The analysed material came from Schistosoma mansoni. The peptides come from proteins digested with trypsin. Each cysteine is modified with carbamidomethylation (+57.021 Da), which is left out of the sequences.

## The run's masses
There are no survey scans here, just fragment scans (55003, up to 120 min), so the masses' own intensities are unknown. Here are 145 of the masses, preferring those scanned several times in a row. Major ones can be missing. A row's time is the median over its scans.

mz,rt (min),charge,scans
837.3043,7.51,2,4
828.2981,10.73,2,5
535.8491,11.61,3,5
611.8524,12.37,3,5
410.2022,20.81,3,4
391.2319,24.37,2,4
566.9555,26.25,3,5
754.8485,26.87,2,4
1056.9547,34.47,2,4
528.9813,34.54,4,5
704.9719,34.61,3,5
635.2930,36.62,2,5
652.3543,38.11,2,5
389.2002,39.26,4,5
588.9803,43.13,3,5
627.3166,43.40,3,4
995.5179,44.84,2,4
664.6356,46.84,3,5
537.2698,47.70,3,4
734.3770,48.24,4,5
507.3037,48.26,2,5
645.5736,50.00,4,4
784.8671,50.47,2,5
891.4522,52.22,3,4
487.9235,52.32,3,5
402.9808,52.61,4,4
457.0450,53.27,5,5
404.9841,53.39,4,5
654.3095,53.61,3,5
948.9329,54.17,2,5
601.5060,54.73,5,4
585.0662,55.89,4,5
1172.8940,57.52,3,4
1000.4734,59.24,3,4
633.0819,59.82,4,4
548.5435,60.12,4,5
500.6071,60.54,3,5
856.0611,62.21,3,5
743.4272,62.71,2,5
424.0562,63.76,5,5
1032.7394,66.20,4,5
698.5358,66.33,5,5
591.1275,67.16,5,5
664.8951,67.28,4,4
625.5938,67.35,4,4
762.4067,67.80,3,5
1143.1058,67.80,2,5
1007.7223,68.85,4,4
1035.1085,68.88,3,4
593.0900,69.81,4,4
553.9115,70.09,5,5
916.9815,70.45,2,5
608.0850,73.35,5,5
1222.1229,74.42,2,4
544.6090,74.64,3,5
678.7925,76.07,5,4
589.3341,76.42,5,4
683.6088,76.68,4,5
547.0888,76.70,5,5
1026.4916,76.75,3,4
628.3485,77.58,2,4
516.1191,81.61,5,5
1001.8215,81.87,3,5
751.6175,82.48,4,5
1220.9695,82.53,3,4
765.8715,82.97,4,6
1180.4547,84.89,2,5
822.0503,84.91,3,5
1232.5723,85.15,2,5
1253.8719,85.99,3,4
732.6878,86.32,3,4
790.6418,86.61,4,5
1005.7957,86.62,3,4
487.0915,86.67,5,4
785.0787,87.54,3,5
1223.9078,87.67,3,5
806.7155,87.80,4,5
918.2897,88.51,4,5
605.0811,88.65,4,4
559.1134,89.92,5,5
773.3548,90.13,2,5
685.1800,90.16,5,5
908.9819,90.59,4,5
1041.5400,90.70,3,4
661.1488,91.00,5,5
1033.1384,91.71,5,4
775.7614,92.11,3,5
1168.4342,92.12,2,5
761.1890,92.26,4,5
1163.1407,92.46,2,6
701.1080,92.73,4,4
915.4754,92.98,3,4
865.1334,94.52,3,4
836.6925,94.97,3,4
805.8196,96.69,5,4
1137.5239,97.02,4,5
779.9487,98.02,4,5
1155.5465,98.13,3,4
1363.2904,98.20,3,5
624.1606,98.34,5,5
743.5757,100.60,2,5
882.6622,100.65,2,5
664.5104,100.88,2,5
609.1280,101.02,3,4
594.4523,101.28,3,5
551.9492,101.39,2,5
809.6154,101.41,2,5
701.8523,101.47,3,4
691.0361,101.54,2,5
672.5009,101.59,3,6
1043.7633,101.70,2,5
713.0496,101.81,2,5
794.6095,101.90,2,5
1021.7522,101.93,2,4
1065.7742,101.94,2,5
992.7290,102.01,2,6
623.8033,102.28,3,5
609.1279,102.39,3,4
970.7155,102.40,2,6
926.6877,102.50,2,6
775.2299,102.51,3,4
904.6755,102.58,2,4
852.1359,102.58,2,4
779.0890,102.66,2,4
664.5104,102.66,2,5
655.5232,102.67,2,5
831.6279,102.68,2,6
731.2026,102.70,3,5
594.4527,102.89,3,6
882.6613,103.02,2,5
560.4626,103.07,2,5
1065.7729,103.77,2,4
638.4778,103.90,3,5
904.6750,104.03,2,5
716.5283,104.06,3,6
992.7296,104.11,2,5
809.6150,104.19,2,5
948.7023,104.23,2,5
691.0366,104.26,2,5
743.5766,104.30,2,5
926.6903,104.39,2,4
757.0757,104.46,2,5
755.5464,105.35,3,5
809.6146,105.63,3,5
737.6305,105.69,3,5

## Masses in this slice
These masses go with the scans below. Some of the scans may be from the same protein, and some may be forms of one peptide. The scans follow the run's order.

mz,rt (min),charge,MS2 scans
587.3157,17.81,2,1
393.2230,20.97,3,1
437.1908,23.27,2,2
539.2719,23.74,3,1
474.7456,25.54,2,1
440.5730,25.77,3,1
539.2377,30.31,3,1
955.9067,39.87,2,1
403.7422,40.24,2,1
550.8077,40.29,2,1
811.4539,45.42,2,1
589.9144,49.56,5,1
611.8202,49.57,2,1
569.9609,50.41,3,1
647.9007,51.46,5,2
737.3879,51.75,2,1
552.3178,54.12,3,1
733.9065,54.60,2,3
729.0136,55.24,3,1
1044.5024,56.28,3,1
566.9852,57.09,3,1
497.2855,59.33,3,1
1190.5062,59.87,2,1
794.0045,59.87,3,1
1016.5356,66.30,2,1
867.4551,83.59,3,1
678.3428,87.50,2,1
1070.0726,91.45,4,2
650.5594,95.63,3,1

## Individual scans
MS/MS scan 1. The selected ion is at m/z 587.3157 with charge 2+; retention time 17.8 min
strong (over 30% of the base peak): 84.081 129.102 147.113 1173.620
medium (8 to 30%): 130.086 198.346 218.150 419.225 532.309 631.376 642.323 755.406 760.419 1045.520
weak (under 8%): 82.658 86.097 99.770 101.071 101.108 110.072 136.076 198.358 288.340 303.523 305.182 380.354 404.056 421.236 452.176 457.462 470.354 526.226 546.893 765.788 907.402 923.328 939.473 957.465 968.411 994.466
Ions assigned:
* 147.113 = y1
* 218.150 = y2
* 305.182 = y3
* 419.225 = y4
* 532.309 = y5
* 631.376 = y6
* 760.419 = y7
* 1045.520 = y10
* 642.323 = b6
* 755.406 = b7
* 129.102 = y1-H2O
* 130.086 = y1-NH3
* 526.226 = b5-NH3
* 101.108 = a1
* 1173.620 = precursor
* 84.081 = Imm-K-NH3
* 86.097 = Imm-L/I
What it could be:
1. KGNNEVLNSAK (99%)
From: Nucleolar protein 12 (G4VSL0)

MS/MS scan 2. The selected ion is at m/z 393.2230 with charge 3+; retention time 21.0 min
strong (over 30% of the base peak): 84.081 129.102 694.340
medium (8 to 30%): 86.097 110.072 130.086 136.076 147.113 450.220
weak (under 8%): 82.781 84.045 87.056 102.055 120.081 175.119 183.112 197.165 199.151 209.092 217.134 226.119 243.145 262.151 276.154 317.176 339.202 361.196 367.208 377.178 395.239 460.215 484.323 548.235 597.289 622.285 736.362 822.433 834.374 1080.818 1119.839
Ions assigned:
* 147.113 = y1
* 276.154 = y2
* 450.220 = y4
* 597.289 = y5
* 694.340 = y6
* 822.433 = y7
* 484.323 = b4
* 129.102 = y1-H2O
* 130.086 = y1-NH3
* 339.202 = b3-NH3
* 548.235 = internal PFSSE
* 84.045 = Imm-E-H2O
* 84.081 = Imm-K-NH3
* 86.097 = Imm-L/I
* 87.056 = Imm-N
* 102.055 = Imm-E
* 120.081 = Imm-F
What it could be:
1. KLNKPFSSEK (95%)
From: Nucleolar protein 12 (G4VSL0)

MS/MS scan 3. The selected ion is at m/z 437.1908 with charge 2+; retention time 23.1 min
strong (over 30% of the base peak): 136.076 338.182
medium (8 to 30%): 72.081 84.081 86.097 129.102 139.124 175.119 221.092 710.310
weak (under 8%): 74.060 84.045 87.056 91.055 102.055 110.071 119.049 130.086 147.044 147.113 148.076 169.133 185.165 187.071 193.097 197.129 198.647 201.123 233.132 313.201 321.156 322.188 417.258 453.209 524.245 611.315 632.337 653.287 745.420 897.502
Ions assigned:
* 175.119 = y1
* 338.182 = y2
* 453.209 = y3
* 524.245 = y4
* 653.287 = y5
* 710.310 = y6
* 221.092 = b2
* 321.156 = y2-NH3
* 193.097 = a2
* 187.071 = internal GE
* 84.045 = Imm-E-H2O
* 102.055 = Imm-E
* 136.076 = Imm-Y
What it could be:
1. YGEADYR (99%)
From: Neuropeptide-Like Protein (G4VFZ4)

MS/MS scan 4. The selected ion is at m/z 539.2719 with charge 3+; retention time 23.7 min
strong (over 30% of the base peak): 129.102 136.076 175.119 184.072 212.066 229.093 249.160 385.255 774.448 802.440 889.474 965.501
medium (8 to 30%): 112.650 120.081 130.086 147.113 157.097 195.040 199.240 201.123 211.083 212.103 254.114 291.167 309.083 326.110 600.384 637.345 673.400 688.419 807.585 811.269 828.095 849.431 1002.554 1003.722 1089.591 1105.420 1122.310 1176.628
Ions assigned:
* 175.119 = y1
* 385.255 = y3
* 600.384 = y5
* 774.448 = y7
* 889.474 = y8
* 1002.554 = y9
* 1089.591 = y10
* 1176.628 = y11
* 637.345 = y12^2
* 229.093 = b2
* 211.083 = b2-H2O
* 212.066 = b2-NH3
* 326.110 = b3-NH3
* 201.123 = internal SL
* 212.103 = internal NP
What it could be:
1. NNNPSSLDSSSKPIR (99%)
From: Glypican (A0AA82MYK3)

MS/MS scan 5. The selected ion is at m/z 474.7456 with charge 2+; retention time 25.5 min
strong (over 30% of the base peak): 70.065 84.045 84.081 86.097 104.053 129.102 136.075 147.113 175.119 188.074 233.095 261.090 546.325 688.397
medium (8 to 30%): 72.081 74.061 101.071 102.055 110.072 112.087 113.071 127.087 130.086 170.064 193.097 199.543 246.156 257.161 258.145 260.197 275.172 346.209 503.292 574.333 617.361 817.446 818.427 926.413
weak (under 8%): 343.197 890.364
Ions assigned:
* 147.113 = y1
* 275.172 = y2
* 346.209 = y3
* 546.325 = y5
* 617.361 = y6
* 688.397 = y7
* 817.446 = y8
* 261.090 = b2
* 129.102 = y1-H2O
* 130.086 = y1-NH3
* 257.161 = y2-H2O
* 258.145 = y2-NH3
* 233.095 = a2
* 343.197 = internal AASL
* 84.045 = Imm-E-H2O
* 84.081 = Imm-K-NH3
* 86.097 = Imm-L/I
* 101.071 = Imm-Q
* 102.055 = Imm-E
* 104.053 = Imm-M
What it could be:
1. MEAASLAQK (99%)
From: VPS13C protein, putative (A0A5K4EB16)

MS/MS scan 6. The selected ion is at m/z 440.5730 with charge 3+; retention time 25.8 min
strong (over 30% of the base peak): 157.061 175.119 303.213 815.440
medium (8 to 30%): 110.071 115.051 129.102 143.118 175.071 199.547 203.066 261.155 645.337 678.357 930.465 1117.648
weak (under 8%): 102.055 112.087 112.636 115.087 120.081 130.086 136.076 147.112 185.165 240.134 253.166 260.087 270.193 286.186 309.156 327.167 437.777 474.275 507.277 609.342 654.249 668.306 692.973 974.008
Ions assigned:
* 175.119 = y1
* 303.213 = y2
* 678.357 = y5
* 474.275 = y7^2
* 1117.648 = y9
* 203.066 = b2
* 260.087 = b3
* 286.186 = y2-NH3
* 175.071 = a2
* 270.193 = internal IR
* 112.087 = Imm-R-NH3
* 136.076 = Imm-Y
What it could be:
1. SDGIIRPYDKR (99%)
From: VPS13C protein, putative (A0A5K4EB16)

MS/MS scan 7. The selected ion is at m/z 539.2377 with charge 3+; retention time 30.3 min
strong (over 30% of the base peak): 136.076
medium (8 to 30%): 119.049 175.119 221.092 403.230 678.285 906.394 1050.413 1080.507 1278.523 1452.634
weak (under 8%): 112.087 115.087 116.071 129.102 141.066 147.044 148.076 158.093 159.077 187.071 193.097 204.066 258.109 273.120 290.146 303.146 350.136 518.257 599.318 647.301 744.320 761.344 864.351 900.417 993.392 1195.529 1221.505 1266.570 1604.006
Against scan 3, the neutral mass is about 742.32 Da heavier. The peaks in common include that scan's b2 and y1. Shifted by that mass: that scan's y2 to 1080.507 (y8 here), y3 to 1195.529 (y9 here), y4 to 1266.570 (y10 here), y6 to 1452.634 (y12 here).
Ions assigned:
* 175.119 = y1
* 290.146 = y2
* 403.230 = y3
* 518.257 = y4
* 647.301 = y5
* 761.344 = y6
* 1080.507 = y8
* 1195.529 = y9
* 1266.570 = y10
* 1452.634 = y12
* 221.092 = b2
* 350.136 = b3
* 158.093 = y1-NH3
* 273.120 = y2-NH3
* 744.320 = y6-NH3
* 900.417 = y7-NH3
* 193.097 = a2
* 159.077 = internal GE-CO
* 187.071 = internal GE
* 258.109 = internal GEA
* 112.087 = Imm-R-NH3
* 136.076 = Imm-Y
What it could be:
1. YGEADYRNEDLDR (99%)
From: Neuropeptide-Like Protein (G4VFZ4)

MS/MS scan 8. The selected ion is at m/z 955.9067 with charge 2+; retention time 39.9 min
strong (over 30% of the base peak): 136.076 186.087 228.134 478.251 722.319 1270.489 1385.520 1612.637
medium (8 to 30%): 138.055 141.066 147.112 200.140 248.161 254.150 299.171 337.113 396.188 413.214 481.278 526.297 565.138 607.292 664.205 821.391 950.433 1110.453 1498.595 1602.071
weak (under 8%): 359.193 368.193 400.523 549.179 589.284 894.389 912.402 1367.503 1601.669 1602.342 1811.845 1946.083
Ions assigned:
* 147.112 = y1
* 248.161 = y2
* 478.251 = y4
* 607.292 = y5
* 722.319 = y6
* 821.391 = y7
* 950.433 = y8
* 1110.453 = y9
* 1270.489 = y10
* 1385.520 = y11
* 1498.595 = y12
* 1612.637 = y13
* 186.087 = b2
* 299.171 = b3
* 413.214 = b4
* 526.297 = b5
* 359.193 = y3-H2O
* 589.284 = y5-H2O
* 1367.503 = y11-H2O
* 396.188 = b4-NH3
* 200.140 = internal NI-CO
* 228.134 = internal NI
* 549.179 = internal IDCC
* 565.138 = internal DCCE
What it could be:
1. ANINIDCCEVDETETK (99%)
From: VPS13C protein, putative (A0A5K4EB16)

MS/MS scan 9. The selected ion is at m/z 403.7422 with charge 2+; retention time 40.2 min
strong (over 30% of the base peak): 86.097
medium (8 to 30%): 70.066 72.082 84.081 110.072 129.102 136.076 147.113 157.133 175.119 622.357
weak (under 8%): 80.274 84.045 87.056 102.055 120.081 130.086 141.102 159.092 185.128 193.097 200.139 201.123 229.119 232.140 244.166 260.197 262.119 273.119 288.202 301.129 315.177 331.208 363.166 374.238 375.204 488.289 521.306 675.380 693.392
Ions assigned:
* 147.113 = y1
* 260.197 = y2
* 374.238 = y3
* 521.306 = y4
* 622.357 = y5
* 693.392 = y6
* 185.128 = b2
* 129.102 = y1-H2O
* 130.086 = y1-NH3
* 675.380 = y6-H2O
* 157.133 = a2
* 262.119 = internal FN
* 363.166 = internal TFN
* 375.204 = internal FNL
* 84.081 = Imm-K-NH3
* 86.097 = Imm-L/I
* 87.056 = Imm-N
* 120.081 = Imm-F
What it could be:
1. LATFNLK (99%)
From: VPS13C protein, putative (A0A5K4EB16)

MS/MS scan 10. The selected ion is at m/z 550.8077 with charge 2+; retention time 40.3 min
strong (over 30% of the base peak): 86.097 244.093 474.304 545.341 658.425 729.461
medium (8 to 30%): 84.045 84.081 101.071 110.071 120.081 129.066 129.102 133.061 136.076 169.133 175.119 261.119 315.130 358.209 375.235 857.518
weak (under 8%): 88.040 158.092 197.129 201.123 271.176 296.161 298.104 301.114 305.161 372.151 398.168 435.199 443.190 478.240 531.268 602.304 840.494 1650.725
Ions assigned:
* 175.119 = y1
* 375.235 = y3
* 474.304 = y4
* 545.341 = y5
* 658.425 = y6
* 729.461 = y7
* 857.518 = y8
* 129.066 = b2
* 244.093 = b3
* 372.151 = b4
* 443.190 = b5
* 158.092 = y1-NH3
* 271.176 = y2-NH3
* 358.209 = y3-NH3
* 840.494 = y8-NH3
* 101.071 = a2
* 201.123 = internal SL
* 301.114 = internal GDQ
* 315.130 = internal DQA
* 84.045 = Imm-Q-NH3
* 86.097 = Imm-L/I
* 88.040 = Imm-D
What it could be:
1. AGDQALAVSLR (99%)
From: VPS13C protein, putative (A0A5K4EB16)

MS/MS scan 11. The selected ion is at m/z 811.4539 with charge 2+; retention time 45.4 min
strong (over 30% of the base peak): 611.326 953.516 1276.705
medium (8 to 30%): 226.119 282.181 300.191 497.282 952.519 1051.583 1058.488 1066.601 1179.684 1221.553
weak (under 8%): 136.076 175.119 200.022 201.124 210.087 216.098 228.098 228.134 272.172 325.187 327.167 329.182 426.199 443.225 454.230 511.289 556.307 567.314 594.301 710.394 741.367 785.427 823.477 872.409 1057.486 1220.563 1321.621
Ions assigned:
* 175.119 = y1
* 272.172 = y2
* 785.427 = y8
* 953.516 = y10
* 1066.601 = y11
* 1179.684 = y12
* 228.134 = b2
* 443.225 = b4
* 556.307 = b5
* 710.394 = y7-H2O
* 426.199 = b4-NH3
* 216.098 = internal AGS
* 226.119 = internal PAG
* 282.181 = internal IPA
* 329.182 = internal SQI
What it could be:
1. LNSQIIPAGQAGSIPR (90%)
From: U5 small nuclear ribonucleoprotein 40 kDa protein (G4VPH0)

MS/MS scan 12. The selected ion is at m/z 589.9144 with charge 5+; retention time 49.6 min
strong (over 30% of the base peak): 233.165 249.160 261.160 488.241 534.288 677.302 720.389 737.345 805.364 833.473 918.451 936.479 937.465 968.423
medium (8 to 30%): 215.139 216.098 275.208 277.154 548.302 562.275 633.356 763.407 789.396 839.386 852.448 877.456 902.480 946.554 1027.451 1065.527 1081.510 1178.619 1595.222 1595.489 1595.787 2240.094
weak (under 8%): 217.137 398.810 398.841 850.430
Ions assigned:
* 275.208 = y2
* 534.288 = y5
* 633.356 = y6
* 720.389 = y7
* 833.473 = y8
* 946.554 = y9
* 763.407 = b8
* 877.456 = b9
* 488.241 = b14^3
What it could be:
1. LPGHTASVNETAFHPTEPILLSVGSDKK (90%)
From: U5 small nuclear ribonucleoprotein 40 kDa protein (G4VPH0)
Another precursor seems to contribute: LFIQDLNCR (2+), giving b2 261.160, y4 562.275, y5 677.302, y6 805.364, y7 918.451

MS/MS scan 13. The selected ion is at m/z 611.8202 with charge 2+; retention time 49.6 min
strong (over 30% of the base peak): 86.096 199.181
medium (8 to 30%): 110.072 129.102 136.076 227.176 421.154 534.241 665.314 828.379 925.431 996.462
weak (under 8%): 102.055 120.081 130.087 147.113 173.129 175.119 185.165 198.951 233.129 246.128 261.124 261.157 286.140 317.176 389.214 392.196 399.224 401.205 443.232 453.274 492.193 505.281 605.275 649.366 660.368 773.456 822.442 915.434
Ions assigned:
* 147.113 = y1
* 261.157 = y2
* 392.196 = y3
* 505.281 = y4
* 665.314 = y5
* 828.379 = y6
* 925.431 = y7
* 996.462 = y8
* 227.176 = b2
* 129.102 = y1-H2O
* 130.087 = y1-NH3
* 199.181 = a2
* 233.129 = internal PY-CO
* 261.124 = internal PY
* 421.154 = internal PYC
* 492.193 = internal APYC
* 534.241 = internal PYCI
* 86.096 = Imm-L/I
* 136.076 = Imm-Y
What it could be:
1. IIAPYCIMNK (99%)
From: VPS13C protein, putative (A0A5K4EB16)

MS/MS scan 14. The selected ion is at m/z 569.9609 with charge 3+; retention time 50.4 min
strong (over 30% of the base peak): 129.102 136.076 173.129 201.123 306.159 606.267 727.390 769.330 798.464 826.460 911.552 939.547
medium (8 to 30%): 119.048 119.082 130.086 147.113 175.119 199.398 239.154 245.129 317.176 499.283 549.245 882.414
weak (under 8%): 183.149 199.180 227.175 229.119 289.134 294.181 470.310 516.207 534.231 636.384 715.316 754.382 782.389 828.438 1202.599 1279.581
Ions assigned:
* 175.119 = y1
* 306.159 = y2
* 549.245 = y5
* 606.267 = y6
* 769.330 = y7
* 882.414 = y8
* 754.382 = y13^2
* 201.123 = b2
* 470.310 = b4
* 727.390 = b6
* 826.460 = b7
* 939.547 = b8
* 289.134 = y2-NH3
* 173.129 = a2
* 798.464 = a7
* 911.552 = a8
* 199.180 = internal LI-CO
* 227.175 = internal LI
* 136.076 = Imm-Y
What it could be:
1. SLIRPCVLYGGADMR (99%)
From: RNA helicase (G4LVC7)

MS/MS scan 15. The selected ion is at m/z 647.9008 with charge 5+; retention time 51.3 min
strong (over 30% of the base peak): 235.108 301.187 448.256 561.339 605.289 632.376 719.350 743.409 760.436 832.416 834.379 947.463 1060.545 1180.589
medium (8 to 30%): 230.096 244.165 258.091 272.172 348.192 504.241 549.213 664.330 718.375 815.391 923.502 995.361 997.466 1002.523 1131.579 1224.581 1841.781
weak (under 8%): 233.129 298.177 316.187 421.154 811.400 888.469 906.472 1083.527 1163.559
Ions assigned:
* 244.165 = y2
* 301.187 = y3
* 448.256 = y4
* 561.339 = y5
* 632.376 = y6
* 760.436 = y7
* 923.502 = y8
* 1083.527 = y9
* 1180.589 = y10
* 316.187 = b3
* 743.409 = y7-NH3
* 906.472 = y8-NH3
* 1163.559 = y10-NH3
* 298.177 = b3-H2O
* 230.096 = internal PC-CO
* 258.091 = internal PC
* 421.154 = internal PYC
* 549.213 = internal PYCQ
What it could be:
1. TLTAGSHCEHDGKPYCQIPCYQALFGPK (90%)
From: LIM zinc-binding domain-containing protein (c7454_g2_i1, A0A146MHL9)
Another precursor seems to contribute: YALLDSSCIPR (2+), giving b2 235.108, y2 272.172, b3 348.192, y6 719.350, y7 834.379, y8 947.463, y9 1060.545, y10 1131.579

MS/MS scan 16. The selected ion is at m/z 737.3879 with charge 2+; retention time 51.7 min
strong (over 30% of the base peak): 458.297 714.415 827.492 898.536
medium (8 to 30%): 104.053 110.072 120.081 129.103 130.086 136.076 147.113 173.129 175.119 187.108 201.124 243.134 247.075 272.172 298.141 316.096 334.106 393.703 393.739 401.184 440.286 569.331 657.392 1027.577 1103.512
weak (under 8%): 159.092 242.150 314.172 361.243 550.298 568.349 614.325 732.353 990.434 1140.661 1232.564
Ions assigned:
* 147.113 = y1
* 361.243 = y3
* 458.297 = y4
* 657.392 = y6
* 714.415 = y7
* 827.492 = y8
* 898.536 = y9
* 1027.577 = y10
* 1140.661 = y11
* 247.075 = b2
* 334.106 = b3
* 129.103 = y1-H2O
* 130.086 = y1-NH3
* 440.286 = y4-H2O
* 568.349 = y5-H2O
* 569.331 = y5-NH3
* 316.096 = b3-H2O
* 173.129 = internal SL-CO
* 201.124 = internal SL
* 242.150 = internal ALG
* 243.134 = internal LE
* 314.172 = internal LEA
* 104.053 = Imm-M
What it could be:
1. MDSLEALGAQPTLK (99%)
From: VPS13C protein, putative (A0A5K4EB16)

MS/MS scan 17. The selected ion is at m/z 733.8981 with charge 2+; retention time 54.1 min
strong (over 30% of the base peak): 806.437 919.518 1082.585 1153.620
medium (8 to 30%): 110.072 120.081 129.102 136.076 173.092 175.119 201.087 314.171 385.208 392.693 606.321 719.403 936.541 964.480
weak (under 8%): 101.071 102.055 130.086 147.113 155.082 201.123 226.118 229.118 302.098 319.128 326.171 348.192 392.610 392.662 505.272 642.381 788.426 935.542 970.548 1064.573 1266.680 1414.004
Ions assigned:
* 175.119 = y1
* 505.272 = y5
* 606.321 = y6
* 719.403 = y7
* 806.437 = y8
* 919.518 = y9
* 1082.585 = y10
* 1153.620 = y11
* 201.087 = b2
* 314.171 = b3
* 385.208 = b4
* 788.426 = y8-H2O
* 1064.573 = y10-H2O
* 173.092 = a2
* 201.123 = internal IS
* 348.192 = internal LAY
* 102.055 = Imm-E
* 136.076 = Imm-Y
What it could be:
1. AELAYISITSSGVR (99%)
From: VPS13C protein, putative (A0A5K4EB16)

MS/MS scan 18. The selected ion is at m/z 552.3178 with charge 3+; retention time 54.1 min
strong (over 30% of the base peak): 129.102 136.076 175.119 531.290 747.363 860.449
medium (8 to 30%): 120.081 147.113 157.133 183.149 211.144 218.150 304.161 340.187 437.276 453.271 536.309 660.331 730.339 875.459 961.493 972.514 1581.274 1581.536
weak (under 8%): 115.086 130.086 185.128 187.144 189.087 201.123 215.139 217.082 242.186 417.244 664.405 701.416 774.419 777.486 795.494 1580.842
Ions assigned:
* 175.119 = y1
* 304.161 = y2
* 417.244 = y3
* 531.290 = y4
* 660.331 = y5
* 747.363 = y6
* 860.449 = y7
* 961.493 = y8
* 242.186 = b2
* 795.494 = b7
* 730.339 = y6-NH3
* 218.150 = b4-NH3^2
* 777.486 = b7-H2O
* 183.149 = internal PL-CO
* 187.144 = internal LT-CO
* 189.087 = internal SE-CO
* 201.123 = internal LS
* 211.144 = internal PL
* 215.139 = internal LT
* 217.082 = internal SE
* 340.187 = internal PLE
* 453.271 = internal PLEL
What it could be:
1. LKPLELTLSENLER (99%)
From: VPS13C protein, putative (A0A5K4EB16)

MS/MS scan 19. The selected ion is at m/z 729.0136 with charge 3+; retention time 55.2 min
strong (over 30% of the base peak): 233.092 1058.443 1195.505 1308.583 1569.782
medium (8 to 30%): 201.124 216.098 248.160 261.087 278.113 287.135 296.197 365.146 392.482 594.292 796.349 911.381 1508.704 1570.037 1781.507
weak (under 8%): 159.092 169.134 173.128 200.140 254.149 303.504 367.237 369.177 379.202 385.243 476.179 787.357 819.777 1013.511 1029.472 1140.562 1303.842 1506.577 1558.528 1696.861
Ions assigned:
* 248.160 = y2
* 379.202 = y3
* 594.292 = y5
* 796.349 = y7
* 911.381 = y8
* 1058.443 = y9
* 1195.505 = y10
* 1308.583 = y11
* 1508.704 = y13
* 278.113 = b2
* 365.146 = b3
* 261.087 = b2-NH3
* 476.179 = b4-NH3
* 173.128 = internal LS-CO
* 201.124 = internal LS
* 216.098 = internal SQ
* 287.135 = internal SQA
* 385.243 = internal ALSL
What it could be:
1. YNSQALSLIHFDSDNTMTK (99%)
From: VPS13C protein, putative (A0A5K4EB16)

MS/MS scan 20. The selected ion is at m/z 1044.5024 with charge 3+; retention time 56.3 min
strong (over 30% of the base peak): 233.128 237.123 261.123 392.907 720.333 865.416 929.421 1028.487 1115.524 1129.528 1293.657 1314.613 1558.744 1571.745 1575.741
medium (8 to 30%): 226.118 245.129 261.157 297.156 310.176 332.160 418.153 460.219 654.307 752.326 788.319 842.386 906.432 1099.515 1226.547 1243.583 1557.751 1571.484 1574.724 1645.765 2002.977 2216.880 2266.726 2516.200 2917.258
Ions assigned:
* 310.176 = y2
* 654.307 = y5
* 842.386 = y7
* 929.421 = y8
* 1028.487 = y9
* 1115.524 = y10
* 1243.583 = y11
* 1314.613 = y12
* 1574.724 = y14
* 1645.765 = y15
* 2002.977 = y18
* 1129.528 = b10
* 1557.751 = b14
* 1226.547 = y11-NH3
* 237.123 = a2
* 233.128 = internal PY-CO
* 245.129 = internal PF
* 261.123 = internal PY
* 261.157 = internal FL
* 332.160 = internal APY
* 460.219 = internal PYAQ
What it could be:
1. YTPSNTNTHLPFLAPYAQSVSSTNTEYK (90%)
From: VPS13C protein, putative (A0A5K4EB16)

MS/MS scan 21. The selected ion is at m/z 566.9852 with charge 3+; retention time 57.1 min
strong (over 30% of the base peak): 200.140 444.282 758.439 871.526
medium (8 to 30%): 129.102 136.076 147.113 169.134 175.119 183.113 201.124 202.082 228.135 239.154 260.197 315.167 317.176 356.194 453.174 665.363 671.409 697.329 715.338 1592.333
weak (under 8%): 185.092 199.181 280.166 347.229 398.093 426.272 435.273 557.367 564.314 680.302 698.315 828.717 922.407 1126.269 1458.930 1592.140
Ions assigned:
* 147.113 = y1
* 260.197 = y2
* 347.229 = y3
* 444.282 = y4
* 557.367 = y5
* 671.409 = y6
* 758.439 = y7
* 871.526 = y8
* 228.135 = b2
* 356.194 = b3
* 715.338 = b7
* 129.102 = y1-H2O
* 426.272 = y4-H2O
* 697.329 = b7-H2O
* 698.315 = b7-NH3
* 200.140 = a2
* 183.113 = internal SI-H2O
* 185.092 = internal PS
* 201.124 = internal SI
* 202.082 = internal NS
* 315.167 = internal NSI
What it could be:
1. NLQGTNSIISNIPSIK (99%)
From: Nucleolar protein 12 (G4VSL0)

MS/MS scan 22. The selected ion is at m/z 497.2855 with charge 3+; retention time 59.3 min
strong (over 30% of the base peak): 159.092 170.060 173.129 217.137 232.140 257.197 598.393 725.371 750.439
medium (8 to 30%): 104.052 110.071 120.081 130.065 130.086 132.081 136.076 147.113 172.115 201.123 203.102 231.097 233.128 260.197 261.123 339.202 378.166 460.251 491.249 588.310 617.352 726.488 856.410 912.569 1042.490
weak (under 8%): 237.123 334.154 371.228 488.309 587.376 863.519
Ions assigned:
* 147.113 = y1
* 260.197 = y2
* 598.393 = y5
* 726.488 = y6
* 912.569 = y7
* 201.123 = b2
* 130.086 = y1-NH3
* 371.228 = y3-NH3
* 173.129 = a2
* 339.202 = internal PIQ
* 378.166 = internal TEF
* 491.249 = internal LTEF
* 120.081 = Imm-F
* 159.092 = Imm-W
What it could be:
1. SLTEFWKPIQLK (99%)
From: VPS13C protein, putative (A0A5K4EB16)

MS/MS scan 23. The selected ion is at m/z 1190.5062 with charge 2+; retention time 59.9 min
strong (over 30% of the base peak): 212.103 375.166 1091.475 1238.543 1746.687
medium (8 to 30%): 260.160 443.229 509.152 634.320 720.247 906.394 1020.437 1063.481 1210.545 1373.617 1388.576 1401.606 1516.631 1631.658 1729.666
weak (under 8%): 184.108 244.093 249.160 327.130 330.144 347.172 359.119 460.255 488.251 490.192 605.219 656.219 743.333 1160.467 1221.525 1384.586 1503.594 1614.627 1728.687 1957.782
Ions assigned:
* 260.160 = y2
* 634.320 = y5
* 244.093 = b2
* 359.119 = b3
* 743.333 = b6
* 906.394 = b7
* 1020.437 = b8
* 1091.475 = b9
* 1238.543 = b10
* 1401.606 = b11
* 1516.631 = b12
* 1631.658 = b13
* 1746.687 = b14
* 1957.782 = b16
* 1221.525 = b10-NH3
* 1384.586 = b11-NH3
* 1614.627 = b13-NH3
* 1728.687 = b14-H2O
* 1729.666 = b14-NH3
* 1063.481 = a9
* 1210.545 = a10
* 1373.617 = a11
* 184.108 = internal PN-CO
* 212.103 = internal PN
* 327.130 = internal DPN
* 375.166 = internal PNY
* 488.251 = internal PNYI
* 490.192 = internal DPNY
* 509.152 = internal YDDD
What it could be:
1. NEDLDRYNAFYDDDPNYIQ (99%)
From: Neuropeptide-Like Protein (G4VFZ4)

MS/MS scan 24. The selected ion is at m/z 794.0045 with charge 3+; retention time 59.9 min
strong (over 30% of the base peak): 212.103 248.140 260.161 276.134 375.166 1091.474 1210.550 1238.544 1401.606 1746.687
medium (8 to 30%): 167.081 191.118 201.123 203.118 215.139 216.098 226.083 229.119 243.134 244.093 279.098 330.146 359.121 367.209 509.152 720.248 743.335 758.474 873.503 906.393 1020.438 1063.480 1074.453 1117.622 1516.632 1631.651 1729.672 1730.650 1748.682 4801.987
The same neutral mass as scan 23, at another charge and at about the same time. Shared peaks include scan 23's b8, b9, b10, b11, b12, b13, b14 and y2.
Ions assigned:
* 260.161 = y2
* 244.093 = b2
* 359.121 = b3
* 743.335 = b6
* 906.393 = b7
* 1020.438 = b8
* 1091.474 = b9
* 1238.544 = b10
* 1401.606 = b11
* 1516.632 = b12
* 1631.651 = b13
* 1746.687 = b14
* 243.134 = y2-NH3
* 226.083 = b2-H2O
* 1074.453 = b9-NH3
* 1729.672 = b14-NH3
* 216.098 = a2
* 1063.480 = a9
* 1210.550 = a10
* 201.123 = internal DL-CO
* 212.103 = internal PN
* 229.119 = internal DL
* 279.098 = internal YD
* 375.166 = internal PNY
* 509.152 = internal YDDD
What it could be:
1. NEDLDRYNAFYDDDPNYIQ (99%)
From: Neuropeptide-Like Protein (G4VFZ4)

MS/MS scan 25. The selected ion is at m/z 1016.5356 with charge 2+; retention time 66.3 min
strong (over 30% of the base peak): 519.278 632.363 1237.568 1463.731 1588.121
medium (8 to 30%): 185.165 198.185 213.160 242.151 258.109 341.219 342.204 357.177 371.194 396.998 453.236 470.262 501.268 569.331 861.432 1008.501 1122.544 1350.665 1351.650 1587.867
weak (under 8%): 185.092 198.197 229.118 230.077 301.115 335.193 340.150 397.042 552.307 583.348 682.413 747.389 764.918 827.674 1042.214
Ions assigned:
* 335.193 = y3
* 519.278 = y5
* 632.363 = y6
* 747.389 = y7
* 861.432 = y8
* 1008.501 = y9
* 1122.544 = y10
* 1237.568 = y11
* 1350.665 = y12
* 1463.731 = y13
* 213.160 = b2
* 341.219 = b3
* 470.262 = b4
* 569.331 = b5
* 682.413 = b6
* 501.268 = y5-H2O
* 453.236 = b4-NH3
* 552.307 = b5-NH3
* 185.165 = a2
* 185.092 = internal PS
* 229.118 = internal EV
* 230.077 = internal DN
* 242.151 = internal LQ
* 258.109 = internal QE
* 342.204 = internal EVL
* 357.177 = internal QEV
* 371.194 = internal LQE
What it could be:
1. VLQEVLLDNFNDLPSSTK (99%)
From: VPS13C protein, putative (A0A5K4EB16)

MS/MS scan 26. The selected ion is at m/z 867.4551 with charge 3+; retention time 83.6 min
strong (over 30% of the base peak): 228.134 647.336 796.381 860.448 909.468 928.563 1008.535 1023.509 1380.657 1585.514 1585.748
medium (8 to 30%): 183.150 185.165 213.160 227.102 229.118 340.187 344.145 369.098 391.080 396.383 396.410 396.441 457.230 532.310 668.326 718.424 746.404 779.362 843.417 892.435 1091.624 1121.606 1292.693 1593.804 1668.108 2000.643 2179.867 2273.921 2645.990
Ions assigned:
* 532.310 = y5
* 647.336 = y6
* 746.404 = y7
* 860.448 = y8
* 1023.509 = y9
* 1380.657 = y12
* 228.134 = b2
* 796.381 = b7
* 909.468 = b8
* 1008.535 = b9
* 843.417 = y8-NH3
* 779.362 = b7-NH3
* 892.435 = b8-NH3
* 185.165 = internal LV-CO
* 213.160 = internal LV
* 227.102 = internal PE
* 229.118 = internal ID
* 340.187 = internal PEL
* 344.145 = internal VED
* 457.230 = internal LVED
What it could be:
1. VQIDNPELVLVEDIYNVDSNAIK (99%)
From: VPS13C protein, putative (A0A5K4EB16)

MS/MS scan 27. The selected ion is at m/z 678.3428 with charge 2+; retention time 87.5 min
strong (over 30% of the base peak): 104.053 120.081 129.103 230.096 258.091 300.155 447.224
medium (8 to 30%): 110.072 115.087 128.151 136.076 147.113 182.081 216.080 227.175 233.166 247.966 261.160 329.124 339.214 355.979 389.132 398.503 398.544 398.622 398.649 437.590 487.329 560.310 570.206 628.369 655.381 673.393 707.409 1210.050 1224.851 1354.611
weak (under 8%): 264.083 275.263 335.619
Ions assigned:
* 182.081 = y1
* 570.206 = y4
* 261.160 = b2
* 560.310 = b5
* 673.393 = b6
* 655.381 = b6-H2O
* 233.166 = a2
* 300.155 = internal LGE
* 389.132 = internal PCM
* 447.224 = internal FLGE
* 104.053 = Imm-M
* 120.081 = Imm-F
* 136.076 = Imm-Y
What it could be:
1. IFLGEILPCMY (99%)
From: U5 small nuclear ribonucleoprotein 40 kDa protein (G4VPH0)

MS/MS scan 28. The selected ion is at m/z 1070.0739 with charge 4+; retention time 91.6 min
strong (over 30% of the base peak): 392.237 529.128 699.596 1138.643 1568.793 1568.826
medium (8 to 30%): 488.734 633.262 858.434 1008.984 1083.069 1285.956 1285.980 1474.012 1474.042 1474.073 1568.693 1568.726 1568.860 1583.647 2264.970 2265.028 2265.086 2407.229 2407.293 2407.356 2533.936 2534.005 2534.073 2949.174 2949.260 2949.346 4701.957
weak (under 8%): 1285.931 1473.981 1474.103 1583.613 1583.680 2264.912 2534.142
Ions assigned: none
What it could be: not identified

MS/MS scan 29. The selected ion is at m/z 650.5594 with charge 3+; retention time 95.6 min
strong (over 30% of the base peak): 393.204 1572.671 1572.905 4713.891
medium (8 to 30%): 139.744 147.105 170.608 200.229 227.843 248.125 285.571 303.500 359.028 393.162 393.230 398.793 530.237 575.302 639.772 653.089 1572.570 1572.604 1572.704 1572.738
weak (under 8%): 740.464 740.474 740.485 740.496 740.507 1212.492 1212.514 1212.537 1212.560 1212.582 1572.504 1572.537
Ions assigned: none
What it could be: unidentified

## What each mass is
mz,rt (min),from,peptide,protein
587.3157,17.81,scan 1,KGNNEVLNSAK,Nucleolar protein 12 (G4VSL0)
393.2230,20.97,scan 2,KLNKPFSSEK,Nucleolar protein 12 (G4VSL0)
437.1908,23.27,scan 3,YGEADYR,Neuropeptide-Like Protein (G4VFZ4)
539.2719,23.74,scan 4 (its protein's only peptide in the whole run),NNNPSSLDSSSKPIR,Glypican (A0AA82MYK3) (rests on one peptide)
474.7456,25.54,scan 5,MEAASLAQK,"VPS13C protein, putative (A0A5K4EB16)"
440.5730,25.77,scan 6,SDGIIRPYDKR,"VPS13C protein, putative (A0A5K4EB16)"
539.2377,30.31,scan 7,YGEADYRNEDLDR,Neuropeptide-Like Protein (G4VFZ4)
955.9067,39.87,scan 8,ANINIDCCEVDETETK,"VPS13C protein, putative (A0A5K4EB16)"
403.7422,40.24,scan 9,LATFNLK,"VPS13C protein, putative (A0A5K4EB16)"
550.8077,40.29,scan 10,AGDQALAVSLR,"VPS13C protein, putative (A0A5K4EB16)"
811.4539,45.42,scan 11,LNSQIIPAGQAGSIPR,U5 small nuclear ribonucleoprotein 40 kDa protein (G4VPH0)
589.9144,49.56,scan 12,LPGHTASVNETAFHPTEPILLSVGSDKK,U5 small nuclear ribonucleoprotein 40 kDa protein (G4VPH0)
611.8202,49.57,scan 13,IIAPYCIMNK,"VPS13C protein, putative (A0A5K4EB16)"
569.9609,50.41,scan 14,SLIRPCVLYGGADMR,RNA helicase (G4LVC7)
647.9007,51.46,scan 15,TLTAGSHCEHDGKPYCQIPCYQALFGPK,LIM zinc-binding domain-containing protein (A0A146MHL9)
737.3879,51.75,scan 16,MDSLEALGAQPTLK,"VPS13C protein, putative (A0A5K4EB16)"
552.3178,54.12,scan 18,LKPLELTLSENLER,"VPS13C protein, putative (A0A5K4EB16)"
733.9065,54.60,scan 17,AELAYISITSSGVR,"VPS13C protein, putative (A0A5K4EB16)"
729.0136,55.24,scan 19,YNSQALSLIHFDSDNTMTK,"VPS13C protein, putative (A0A5K4EB16)"
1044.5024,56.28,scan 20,YTPSNTNTHLPFLAPYAQSVSSTNTEYK,"VPS13C protein, putative (A0A5K4EB16)"
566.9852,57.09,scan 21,NLQGTNSIISNIPSIK,Nucleolar protein 12 (G4VSL0)
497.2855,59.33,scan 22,SLTEFWKPIQLK,"VPS13C protein, putative (A0A5K4EB16)"
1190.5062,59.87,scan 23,NEDLDRYNAFYDDDPNYIQ,Neuropeptide-Like Protein (G4VFZ4)
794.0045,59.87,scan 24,NEDLDRYNAFYDDDPNYIQ,Neuropeptide-Like Protein (G4VFZ4)
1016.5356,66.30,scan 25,VLQEVLLDNFNDLPSSTK,"VPS13C protein, putative (A0A5K4EB16)"
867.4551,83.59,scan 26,VQIDNPELVLVEDIYNVDSNAIK,"VPS13C protein, putative (A0A5K4EB16)"
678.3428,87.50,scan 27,IFLGEILPCMY,U5 small nuclear ribonucleoprotein 40 kDa protein (G4VPH0)
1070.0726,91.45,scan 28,unassigned,-
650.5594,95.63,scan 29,unassigned,-

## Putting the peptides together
- Scans 1, 2 and 21: 3 peptides of Nucleolar protein 12 (G4VSL0). These scans cover residues 34-49, 465-474 and 733-743 of its 765 residues.
- Scans 3, 7, 23 and 24: 3 peptides of Neuropeptide-Like Protein (G4VFZ4). These scans cover residues 26-51 of its 73 residues.
- Scans 5, 6, 8, 9, 10, 13, 16, 17, 18, 19, 20, 22, 25 and 26: 14 peptides of VPS13C protein, putative (A0A5K4EB16). These scans cover residues 543-567, 1207-1215, 1521-1538, 1619-1625, 1775-1797, 1921-1932, 2130-2139, 2148-2166, 2385-2412, 2858-2873, 3093-3106, 3116-3129 and 3600-3610 of its 3733 residues.
- Scans 11, 12 and 27: 3 peptides of U5 small nuclear ribonucleoprotein 40 kDa protein (G4VPH0). These scans cover residues 42-57 and 329-367 of its 367 residues.